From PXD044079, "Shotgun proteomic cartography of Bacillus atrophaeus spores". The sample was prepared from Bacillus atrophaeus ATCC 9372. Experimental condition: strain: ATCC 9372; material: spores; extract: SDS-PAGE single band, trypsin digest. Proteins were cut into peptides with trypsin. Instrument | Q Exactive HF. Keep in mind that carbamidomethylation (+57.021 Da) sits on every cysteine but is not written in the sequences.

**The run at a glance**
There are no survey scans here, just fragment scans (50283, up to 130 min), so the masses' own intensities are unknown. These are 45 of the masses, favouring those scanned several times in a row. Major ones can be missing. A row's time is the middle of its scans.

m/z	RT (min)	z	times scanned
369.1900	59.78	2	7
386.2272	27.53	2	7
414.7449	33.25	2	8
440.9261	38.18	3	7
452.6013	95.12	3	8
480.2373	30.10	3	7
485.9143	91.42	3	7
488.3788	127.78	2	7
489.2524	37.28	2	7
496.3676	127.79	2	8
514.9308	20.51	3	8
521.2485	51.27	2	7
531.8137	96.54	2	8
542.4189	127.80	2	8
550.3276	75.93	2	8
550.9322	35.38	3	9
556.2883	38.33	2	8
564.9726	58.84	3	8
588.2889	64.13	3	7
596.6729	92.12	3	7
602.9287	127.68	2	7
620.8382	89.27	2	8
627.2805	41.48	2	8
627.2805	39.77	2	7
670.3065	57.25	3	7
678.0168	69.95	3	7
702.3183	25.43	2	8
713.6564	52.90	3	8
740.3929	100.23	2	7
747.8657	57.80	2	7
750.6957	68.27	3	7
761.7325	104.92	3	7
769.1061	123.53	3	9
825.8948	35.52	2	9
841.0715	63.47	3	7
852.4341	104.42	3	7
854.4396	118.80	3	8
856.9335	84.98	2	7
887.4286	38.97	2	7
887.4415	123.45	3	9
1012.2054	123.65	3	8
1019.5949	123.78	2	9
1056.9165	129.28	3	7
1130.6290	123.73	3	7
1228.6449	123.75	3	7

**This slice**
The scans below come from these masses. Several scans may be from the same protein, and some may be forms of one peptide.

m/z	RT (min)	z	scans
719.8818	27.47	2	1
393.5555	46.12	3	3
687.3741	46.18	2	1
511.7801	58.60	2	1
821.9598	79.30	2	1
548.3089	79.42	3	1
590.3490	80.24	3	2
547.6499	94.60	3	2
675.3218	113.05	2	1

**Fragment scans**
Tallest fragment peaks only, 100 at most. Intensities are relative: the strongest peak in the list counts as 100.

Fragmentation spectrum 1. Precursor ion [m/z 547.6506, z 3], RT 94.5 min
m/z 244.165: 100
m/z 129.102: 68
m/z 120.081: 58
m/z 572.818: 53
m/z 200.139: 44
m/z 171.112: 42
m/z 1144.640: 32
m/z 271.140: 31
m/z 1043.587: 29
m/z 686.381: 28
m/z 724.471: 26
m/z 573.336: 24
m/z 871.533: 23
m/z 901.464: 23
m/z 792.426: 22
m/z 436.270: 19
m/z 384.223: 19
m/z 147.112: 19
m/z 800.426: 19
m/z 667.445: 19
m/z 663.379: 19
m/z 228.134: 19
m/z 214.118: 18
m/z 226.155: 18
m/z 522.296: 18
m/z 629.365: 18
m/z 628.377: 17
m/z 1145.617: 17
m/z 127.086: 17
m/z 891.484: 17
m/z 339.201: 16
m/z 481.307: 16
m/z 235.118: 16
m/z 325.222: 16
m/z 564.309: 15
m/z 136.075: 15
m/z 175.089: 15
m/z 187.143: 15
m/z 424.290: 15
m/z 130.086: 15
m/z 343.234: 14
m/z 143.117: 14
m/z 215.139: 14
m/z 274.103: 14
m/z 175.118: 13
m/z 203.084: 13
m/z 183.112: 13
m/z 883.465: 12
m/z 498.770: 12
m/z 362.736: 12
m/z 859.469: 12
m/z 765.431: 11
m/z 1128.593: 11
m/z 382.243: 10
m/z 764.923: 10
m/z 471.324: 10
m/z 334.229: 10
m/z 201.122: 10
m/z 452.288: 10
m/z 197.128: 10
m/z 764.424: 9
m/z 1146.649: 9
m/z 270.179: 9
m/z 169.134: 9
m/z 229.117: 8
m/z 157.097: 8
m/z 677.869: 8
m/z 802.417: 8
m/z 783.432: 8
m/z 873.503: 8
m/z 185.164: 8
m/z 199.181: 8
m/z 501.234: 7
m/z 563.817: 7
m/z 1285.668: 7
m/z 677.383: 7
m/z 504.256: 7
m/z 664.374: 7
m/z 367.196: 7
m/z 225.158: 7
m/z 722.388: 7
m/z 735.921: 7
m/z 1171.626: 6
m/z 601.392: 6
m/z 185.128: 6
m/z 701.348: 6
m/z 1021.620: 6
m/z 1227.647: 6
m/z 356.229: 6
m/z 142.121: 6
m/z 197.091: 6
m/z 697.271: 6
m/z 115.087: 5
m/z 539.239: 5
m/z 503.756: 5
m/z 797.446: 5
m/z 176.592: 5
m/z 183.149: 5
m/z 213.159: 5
What each peak is: 147.112 -> y1; 244.165 -> y2; 343.234 -> y3; 471.324 -> y4; 667.445 -> y6; 334.229 -> y6++; 724.471 -> y7; 362.736 -> y7++; 871.533 -> y8; 436.270 -> y8++; 1043.587 -> y10; 522.296 -> y10++; 1144.640 -> y11; 572.818 -> y11++; 629.365 -> y12++; 686.381 -> y13++; 735.921 -> y14++; 764.424 -> y15++; 171.112 -> b2; 270.179 -> b3; 384.223 -> b4; 129.102 -> y1-H2O; 130.086 -> y1-NH3; 226.155 -> y2-H2O; 325.222 -> y3-H2O; 563.817 -> y11-H2O++; 564.309 -> y11-NH3++; 677.383 -> y13-H2O++; 677.869 -> y13-NH3++; 367.196 -> b4-NH3; 143.117 -> a2; 356.229 -> a4; 157.097 -> int. GV; 169.134 -> int. PV-CO; 187.143 -> int. LT-CO; 197.128 -> int. PV; 200.139 -> int. NL-CO; 214.118 -> int. VN; 215.139 -> int. LT; 228.134 -> int. NL; 271.140 -> int. GVN; 274.103 -> int. TGD; 382.243 -> int. GPVK; 424.290 -> int. PVKV; 120.081 -> imm. F; 764.923 -> y15++ iso1; 765.431 -> y15++ iso2
Best hit: LGVNLTGDFGPVKVPK
Reliability: 0.99
Alternatives: none in contention

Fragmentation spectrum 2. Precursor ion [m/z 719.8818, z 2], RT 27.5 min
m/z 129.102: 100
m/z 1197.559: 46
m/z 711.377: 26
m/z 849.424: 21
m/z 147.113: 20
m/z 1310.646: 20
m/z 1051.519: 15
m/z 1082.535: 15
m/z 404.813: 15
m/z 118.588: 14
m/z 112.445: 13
What each peak is: 147.113 -> y1; 1082.535 -> y9; 1197.559 -> y10; 1310.646 -> y11; 849.424 -> b7; 129.102 -> y1-H2O
Best hit: KIDESYLSNNKK
Reliability: 0.90
Alternatives: none in contention

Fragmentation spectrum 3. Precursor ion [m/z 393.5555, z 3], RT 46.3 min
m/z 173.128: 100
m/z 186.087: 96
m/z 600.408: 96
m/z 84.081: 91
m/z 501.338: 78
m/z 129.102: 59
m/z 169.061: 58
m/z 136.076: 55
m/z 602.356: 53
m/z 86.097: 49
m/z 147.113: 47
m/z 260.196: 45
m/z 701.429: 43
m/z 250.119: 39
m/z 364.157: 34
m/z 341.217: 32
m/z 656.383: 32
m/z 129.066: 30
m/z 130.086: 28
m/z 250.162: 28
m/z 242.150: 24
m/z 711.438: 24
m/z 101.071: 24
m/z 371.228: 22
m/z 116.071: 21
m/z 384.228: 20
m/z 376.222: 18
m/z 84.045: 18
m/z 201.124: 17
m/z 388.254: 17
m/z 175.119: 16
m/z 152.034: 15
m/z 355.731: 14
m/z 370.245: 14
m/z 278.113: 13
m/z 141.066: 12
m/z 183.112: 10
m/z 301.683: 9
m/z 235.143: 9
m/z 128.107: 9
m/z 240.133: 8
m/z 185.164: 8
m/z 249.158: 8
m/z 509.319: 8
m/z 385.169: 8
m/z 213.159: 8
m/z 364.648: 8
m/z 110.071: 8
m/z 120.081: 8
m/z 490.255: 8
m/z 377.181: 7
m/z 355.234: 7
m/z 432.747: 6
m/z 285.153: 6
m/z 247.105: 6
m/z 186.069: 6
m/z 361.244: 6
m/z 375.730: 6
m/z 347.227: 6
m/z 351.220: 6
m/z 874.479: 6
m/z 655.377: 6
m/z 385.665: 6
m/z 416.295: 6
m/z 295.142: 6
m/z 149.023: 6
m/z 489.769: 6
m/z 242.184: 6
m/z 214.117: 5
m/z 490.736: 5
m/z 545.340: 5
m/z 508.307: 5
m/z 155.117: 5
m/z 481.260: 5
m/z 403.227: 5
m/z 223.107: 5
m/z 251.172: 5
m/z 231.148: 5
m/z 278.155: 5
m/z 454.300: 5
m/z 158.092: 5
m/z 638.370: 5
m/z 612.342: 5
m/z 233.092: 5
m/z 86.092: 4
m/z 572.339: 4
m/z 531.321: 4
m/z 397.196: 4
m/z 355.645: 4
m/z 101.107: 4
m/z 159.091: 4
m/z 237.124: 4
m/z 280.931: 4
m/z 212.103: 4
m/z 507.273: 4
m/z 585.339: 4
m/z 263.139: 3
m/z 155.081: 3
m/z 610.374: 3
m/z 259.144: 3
What each peak is: 175.119 -> y1; 416.295 -> y3; 545.340 -> y4; 602.356 -> y5; 301.683 -> y5++; 701.429 -> y6; 351.220 -> y6++; 432.747 -> y7++; 489.769 -> y8++; 201.124 -> b2; 158.092 -> y1-NH3; 585.339 -> y5-NH3; 481.260 -> y8-NH3++; 183.112 -> b2-H2O; 173.128 -> a2; 371.228 -> int. ELK; 377.181 -> int. VNY; 84.045 -> imm. E-H2O; 84.081 -> imm. K-NH3; 86.097 -> imm. L/I; 101.107 -> imm. K; 136.076 -> imm. Y
Best hit: TVNYVGELKR
Reliability: 0.99
Alternatives: none in contention

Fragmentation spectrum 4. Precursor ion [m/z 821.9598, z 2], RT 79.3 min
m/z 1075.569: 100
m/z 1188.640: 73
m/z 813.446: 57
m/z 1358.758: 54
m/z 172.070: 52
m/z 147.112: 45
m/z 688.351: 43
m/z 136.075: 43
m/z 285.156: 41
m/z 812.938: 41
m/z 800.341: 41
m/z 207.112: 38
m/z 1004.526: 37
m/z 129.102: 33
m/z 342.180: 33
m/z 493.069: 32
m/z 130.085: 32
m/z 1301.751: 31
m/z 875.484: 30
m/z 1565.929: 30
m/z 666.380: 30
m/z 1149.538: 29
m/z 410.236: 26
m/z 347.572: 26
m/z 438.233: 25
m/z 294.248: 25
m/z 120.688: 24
What each peak is: 147.112 -> y1; 875.484 -> y8; 1004.526 -> y9; 1075.569 -> y10; 1188.640 -> y11; 1301.751 -> y12; 1358.758 -> y13; 172.070 -> b2; 285.156 -> b3; 342.180 -> b4; 129.102 -> y1-H2O; 130.085 -> y1-NH3; 438.233 -> b5-NH3; 813.446 -> p-NH3++
Best hit: NGLGLIAEDRIVGTSK
Reliability: 0.99
Alternatives: none in contention

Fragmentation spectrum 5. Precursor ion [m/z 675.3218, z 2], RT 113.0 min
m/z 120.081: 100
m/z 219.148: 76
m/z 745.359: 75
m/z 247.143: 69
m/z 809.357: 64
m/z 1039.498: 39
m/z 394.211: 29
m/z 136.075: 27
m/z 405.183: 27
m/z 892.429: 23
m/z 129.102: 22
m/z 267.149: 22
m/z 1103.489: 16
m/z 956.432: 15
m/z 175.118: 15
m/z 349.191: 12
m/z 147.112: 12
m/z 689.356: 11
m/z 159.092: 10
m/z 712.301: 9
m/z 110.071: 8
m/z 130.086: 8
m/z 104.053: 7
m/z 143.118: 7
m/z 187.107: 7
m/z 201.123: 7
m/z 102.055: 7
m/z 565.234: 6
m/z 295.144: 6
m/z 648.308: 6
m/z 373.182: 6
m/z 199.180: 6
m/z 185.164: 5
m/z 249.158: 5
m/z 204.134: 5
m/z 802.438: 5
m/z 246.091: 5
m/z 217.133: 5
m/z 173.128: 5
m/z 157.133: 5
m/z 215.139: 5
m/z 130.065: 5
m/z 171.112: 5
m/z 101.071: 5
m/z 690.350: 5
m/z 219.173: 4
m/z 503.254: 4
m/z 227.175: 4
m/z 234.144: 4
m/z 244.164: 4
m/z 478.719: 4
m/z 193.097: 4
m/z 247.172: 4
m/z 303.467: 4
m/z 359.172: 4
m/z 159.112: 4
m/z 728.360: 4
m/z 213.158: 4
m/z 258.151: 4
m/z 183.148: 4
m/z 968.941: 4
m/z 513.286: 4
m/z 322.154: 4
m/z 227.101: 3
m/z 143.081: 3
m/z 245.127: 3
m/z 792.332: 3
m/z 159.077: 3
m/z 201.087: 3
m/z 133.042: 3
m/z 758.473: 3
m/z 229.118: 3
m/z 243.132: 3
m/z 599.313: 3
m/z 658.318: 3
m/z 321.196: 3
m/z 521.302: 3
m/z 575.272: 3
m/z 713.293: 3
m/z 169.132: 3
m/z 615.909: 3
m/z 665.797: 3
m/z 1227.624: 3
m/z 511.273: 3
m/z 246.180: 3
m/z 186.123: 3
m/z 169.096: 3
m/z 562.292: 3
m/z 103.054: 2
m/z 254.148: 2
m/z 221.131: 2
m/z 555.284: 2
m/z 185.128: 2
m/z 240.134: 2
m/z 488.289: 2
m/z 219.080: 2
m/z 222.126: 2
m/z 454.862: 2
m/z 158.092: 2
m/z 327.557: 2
What each peak is: 175.118 -> y1; 322.154 -> y2; 565.234 -> y4; 712.301 -> y5; 809.357 -> y6; 405.183 -> y6++; 956.432 -> y7; 478.719 -> y7++; 1103.489 -> y8; 247.143 -> b2; 394.211 -> b3; 158.092 -> y1-NH3; 648.308 -> y5-CH4SO; 745.359 -> y6-CH4SO; 792.332 -> y6-NH3; 373.182 -> y6-CH4SO++; 892.429 -> y7-CH4SO; 1039.498 -> y8-CH4SO; 219.148 -> a2; 217.133 -> int. FP-CO; 245.127 -> int. FP; 267.149 -> int. FF-CO; 295.144 -> int. FF; 359.172 -> int. PFN; 102.055 -> imm. E; 104.053 -> imm. M; 120.081 -> imm. F
Best hit: FVFFPFNEM[Oxidation]R
Reliability: 0.99
Alternatives: none in contention

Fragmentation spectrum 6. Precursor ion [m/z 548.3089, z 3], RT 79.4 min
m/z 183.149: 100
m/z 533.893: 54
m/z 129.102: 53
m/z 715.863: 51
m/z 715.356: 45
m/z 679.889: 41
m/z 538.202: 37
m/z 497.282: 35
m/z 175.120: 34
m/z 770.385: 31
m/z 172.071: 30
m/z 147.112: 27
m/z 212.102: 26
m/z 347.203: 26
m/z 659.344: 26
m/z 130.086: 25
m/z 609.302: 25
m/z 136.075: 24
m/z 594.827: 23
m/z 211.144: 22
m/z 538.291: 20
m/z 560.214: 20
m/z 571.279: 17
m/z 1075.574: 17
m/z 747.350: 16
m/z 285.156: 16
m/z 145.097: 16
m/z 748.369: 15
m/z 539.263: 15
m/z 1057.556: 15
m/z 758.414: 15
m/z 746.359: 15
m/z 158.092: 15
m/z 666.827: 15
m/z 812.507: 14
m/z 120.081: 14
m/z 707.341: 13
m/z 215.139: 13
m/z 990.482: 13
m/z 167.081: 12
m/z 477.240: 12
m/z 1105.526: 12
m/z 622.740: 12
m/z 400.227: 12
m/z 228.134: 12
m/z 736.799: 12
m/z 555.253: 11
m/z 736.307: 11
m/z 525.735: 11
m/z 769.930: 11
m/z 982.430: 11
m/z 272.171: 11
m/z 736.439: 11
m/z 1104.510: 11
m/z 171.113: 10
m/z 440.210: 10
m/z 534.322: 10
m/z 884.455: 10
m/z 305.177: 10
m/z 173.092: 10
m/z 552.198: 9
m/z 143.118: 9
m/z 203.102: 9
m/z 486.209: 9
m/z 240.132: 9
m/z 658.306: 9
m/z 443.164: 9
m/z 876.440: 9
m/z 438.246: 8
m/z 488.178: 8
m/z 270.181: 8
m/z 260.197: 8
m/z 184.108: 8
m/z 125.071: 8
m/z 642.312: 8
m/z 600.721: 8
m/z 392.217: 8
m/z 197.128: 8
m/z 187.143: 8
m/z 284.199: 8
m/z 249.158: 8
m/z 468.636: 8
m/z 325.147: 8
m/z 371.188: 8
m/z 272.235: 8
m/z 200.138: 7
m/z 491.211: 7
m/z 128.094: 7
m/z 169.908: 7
The same neutral mass as scan 4, in a different charge state and at about the same time. The peaks in common include scan 4's b2, b3, y1 and y10.
What each peak is: 147.112 -> y1; 392.217 -> y4; 438.246 -> y8++; 1075.574 -> y10; 538.291 -> y10++; 594.827 -> y11++; 679.889 -> y13++; 736.439 -> y14++; 172.071 -> b2; 285.156 -> b3; 129.102 -> y1-H2O; 130.086 -> y1-NH3; 1057.556 -> y10-H2O; 325.147 -> b4-NH3
Best hit: NGLGLIAEDRIVGTSK
Reliability: 0.90
Alternatives: none in contention

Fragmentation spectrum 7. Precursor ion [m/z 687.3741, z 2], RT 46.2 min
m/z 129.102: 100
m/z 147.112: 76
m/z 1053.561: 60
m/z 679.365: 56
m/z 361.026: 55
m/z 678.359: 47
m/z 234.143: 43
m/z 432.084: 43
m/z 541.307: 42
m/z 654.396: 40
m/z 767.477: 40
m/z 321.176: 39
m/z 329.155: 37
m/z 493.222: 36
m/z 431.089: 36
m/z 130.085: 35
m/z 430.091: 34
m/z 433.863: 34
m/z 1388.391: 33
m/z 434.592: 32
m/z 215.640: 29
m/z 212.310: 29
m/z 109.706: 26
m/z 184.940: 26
What each peak is: 147.112 -> y1; 234.143 -> y2; 321.176 -> y3; 493.222 -> y5; 329.155 -> b3; 541.307 -> b5; 654.396 -> b6; 767.477 -> b7; 1053.561 -> b10; 129.102 -> y1-H2O; 130.085 -> y1-NH3; 678.359 -> p-H2O++
Best hit: RGDIVIINGDSSK
Reliability: 0.99
Alternatives: none in contention

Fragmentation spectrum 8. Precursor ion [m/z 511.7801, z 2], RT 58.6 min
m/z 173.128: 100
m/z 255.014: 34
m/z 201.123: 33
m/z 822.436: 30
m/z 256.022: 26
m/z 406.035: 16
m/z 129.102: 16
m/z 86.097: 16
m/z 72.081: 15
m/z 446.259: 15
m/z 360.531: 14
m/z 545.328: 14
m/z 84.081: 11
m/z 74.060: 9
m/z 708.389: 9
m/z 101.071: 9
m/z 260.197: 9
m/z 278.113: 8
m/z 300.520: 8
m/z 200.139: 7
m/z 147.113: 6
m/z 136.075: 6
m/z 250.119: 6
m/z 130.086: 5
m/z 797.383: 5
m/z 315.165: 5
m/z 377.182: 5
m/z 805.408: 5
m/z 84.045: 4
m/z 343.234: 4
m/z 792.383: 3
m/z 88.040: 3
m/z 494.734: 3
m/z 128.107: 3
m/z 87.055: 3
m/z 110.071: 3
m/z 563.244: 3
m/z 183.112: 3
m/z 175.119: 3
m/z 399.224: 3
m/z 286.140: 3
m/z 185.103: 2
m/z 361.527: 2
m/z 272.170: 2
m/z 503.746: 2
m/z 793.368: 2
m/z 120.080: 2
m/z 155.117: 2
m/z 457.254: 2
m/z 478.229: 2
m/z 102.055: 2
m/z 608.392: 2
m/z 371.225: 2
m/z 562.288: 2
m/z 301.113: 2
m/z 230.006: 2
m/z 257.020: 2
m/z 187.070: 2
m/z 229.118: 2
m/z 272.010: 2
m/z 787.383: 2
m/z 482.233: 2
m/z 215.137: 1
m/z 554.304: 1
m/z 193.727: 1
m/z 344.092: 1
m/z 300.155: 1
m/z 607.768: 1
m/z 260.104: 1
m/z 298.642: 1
Compared with scan 3, the neutral mass is about 156.10 Da lighter. Recurring here: that scan's b2. Shifted by that mass: scan 3's y3 to 260.197 (y2 here), y5 to 446.259 (y4 here), y6 to 545.328 (y5 here).
What each peak is: 147.113 -> y1; 260.197 -> y2; 446.259 -> y4; 545.328 -> y5; 708.389 -> y6; 822.436 -> y7; 201.123 -> b2; 315.165 -> b3; 478.229 -> b4; 129.102 -> y1-H2O; 130.086 -> y1-NH3; 371.225 -> y3-H2O; 805.408 -> y7-NH3; 183.112 -> b2-H2O; 74.060 -> a1; 173.128 -> a2; 187.070 -> int. GE; 250.119 -> int. NY-CO; 278.113 -> int. NY; 286.140 -> int. VGE; 300.155 -> int. GEL; 377.182 -> int. VNY; 399.224 -> int. VGEL; 72.081 -> imm. V; 84.045 -> imm. E-H2O; 84.081 -> imm. K-NH3; 86.097 -> imm. L/I; 87.055 -> imm. N; 102.055 -> imm. E; 136.075 -> imm. Y
Best hit: TVNYVGELK
Reliability: 0.99
Alternatives: none in contention

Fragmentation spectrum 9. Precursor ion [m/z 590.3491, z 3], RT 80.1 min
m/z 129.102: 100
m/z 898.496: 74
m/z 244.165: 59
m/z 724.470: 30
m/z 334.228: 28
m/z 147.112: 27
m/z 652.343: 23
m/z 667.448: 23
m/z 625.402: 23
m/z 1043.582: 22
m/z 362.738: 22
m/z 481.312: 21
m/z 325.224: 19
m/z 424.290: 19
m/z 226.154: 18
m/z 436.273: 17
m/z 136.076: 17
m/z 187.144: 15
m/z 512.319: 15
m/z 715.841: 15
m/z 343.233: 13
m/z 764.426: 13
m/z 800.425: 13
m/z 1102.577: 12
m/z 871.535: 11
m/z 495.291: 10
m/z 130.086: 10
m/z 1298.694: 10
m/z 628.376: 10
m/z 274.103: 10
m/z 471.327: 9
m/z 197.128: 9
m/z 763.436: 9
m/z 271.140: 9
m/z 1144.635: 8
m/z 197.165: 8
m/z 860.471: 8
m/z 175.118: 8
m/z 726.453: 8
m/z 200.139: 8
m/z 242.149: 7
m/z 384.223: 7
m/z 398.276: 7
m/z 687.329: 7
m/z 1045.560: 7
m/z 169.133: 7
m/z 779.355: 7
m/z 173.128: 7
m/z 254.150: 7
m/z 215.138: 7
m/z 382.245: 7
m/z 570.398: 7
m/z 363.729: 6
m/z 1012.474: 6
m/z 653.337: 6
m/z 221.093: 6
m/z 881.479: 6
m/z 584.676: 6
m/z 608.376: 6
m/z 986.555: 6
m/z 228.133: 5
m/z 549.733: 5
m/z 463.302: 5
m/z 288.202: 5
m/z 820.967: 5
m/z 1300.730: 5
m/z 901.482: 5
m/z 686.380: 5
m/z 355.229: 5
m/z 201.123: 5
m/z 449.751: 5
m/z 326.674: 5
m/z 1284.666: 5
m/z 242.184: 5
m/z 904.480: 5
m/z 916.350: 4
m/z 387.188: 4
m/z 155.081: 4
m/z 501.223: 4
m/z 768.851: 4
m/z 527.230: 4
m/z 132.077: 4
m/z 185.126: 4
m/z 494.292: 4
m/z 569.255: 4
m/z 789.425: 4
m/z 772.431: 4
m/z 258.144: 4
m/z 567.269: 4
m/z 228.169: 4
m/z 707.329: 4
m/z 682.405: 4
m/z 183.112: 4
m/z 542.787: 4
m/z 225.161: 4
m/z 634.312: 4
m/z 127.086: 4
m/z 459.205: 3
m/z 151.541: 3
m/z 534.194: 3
Relative to scan 1, the neutral mass is about 128.10 Da heavier. Shared peaks include scan 1's y7, y7++, y8, y8++, y10, y11, y13++ and y15++. Shifted by that mass: that scan's b3 to 398.276 (b4 here), b4 to 512.319 (b5 here).
What each peak is: 147.112 -> y1; 244.165 -> y2; 343.233 -> y3; 471.327 -> y4; 570.398 -> y5; 667.448 -> y6; 334.228 -> y6++; 724.470 -> y7; 362.738 -> y7++; 871.535 -> y8; 436.273 -> y8++; 986.555 -> y9; 1043.582 -> y10; 1144.635 -> y11; 686.380 -> y13++; 764.426 -> y15++; 820.967 -> y16++; 242.184 -> b2; 398.276 -> b4; 512.319 -> b5; 625.402 -> b6; 726.453 -> b7; 363.729 -> b7++; 898.496 -> b9; 449.751 -> b9++; 1045.560 -> b10; 1102.577 -> b11; 1298.694 -> b13; 763.436 -> b15++; 129.102 -> y1-H2O; 130.086 -> y1-NH3; 226.154 -> y2-H2O; 325.224 -> y3-H2O; 225.161 -> b2-NH3; 495.291 -> b5-NH3; 608.376 -> b6-NH3; 881.479 -> b9-NH3; 542.787 -> b11-H2O++; 584.676 -> p-NH3+++; 127.086 -> int. GP-CO; 155.081 -> int. GP; 169.133 -> int. PV-CO; 187.144 -> int. LT-CO; 197.128 -> int. PV; 200.139 -> int. NL-CO; 215.138 -> int. LT; 228.133 -> int. NL; 228.169 -> int. VK; 254.150 -> int. GPV; 271.140 -> int. GVN; 274.103 -> int. TGD; 382.245 -> int. GPVK; 384.223 -> int. LGVN; 387.188 -> int. LTGD; 424.290 -> int. PVKV
Best hit: KLGVNLTGDFGPVKVPK
Reliability: 0.99
Alternatives: none in contention

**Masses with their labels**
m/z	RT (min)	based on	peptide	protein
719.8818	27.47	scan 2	KIDESYLSNNKK	Signal peptidase I (A0ABM5LVM0)
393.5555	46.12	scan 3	TVNYVGELKR	Signal peptidase I (A0ABM5LVM0)
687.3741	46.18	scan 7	RGDIVIINGDSSK	Signal peptidase I (A0ABM5LVM0)
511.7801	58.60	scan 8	TVNYVGELK	Signal peptidase I (A0ABM5LVM0)
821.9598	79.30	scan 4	NGLGLIAEDRIVGTSK	Signal peptidase I (A0ABM5LVM0)
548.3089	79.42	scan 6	NGLGLIAEDRIVGTSK	Signal peptidase I (A0ABM5LVM0)
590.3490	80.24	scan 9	KLGVNLTGDFGPVKVPK	Signal peptidase I (A0ABM5LVM0)
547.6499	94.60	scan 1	LGVNLTGDFGPVKVPK	Signal peptidase I (A0ABM5LVM0)
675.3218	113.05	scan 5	FVFFPFNEM[Oxidation]R	Signal peptidase I (A0ABM5LVM0)

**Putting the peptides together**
- Scans 1, 2, 3, 4, 5, 6, 7, 8 and 9: 8 peptides of Signal peptidase I (BATR1942_04970, A0ABM5LVM0). These scans cover residues 67-88, 116-127, 131-147 and 165-190 of its 193 residues.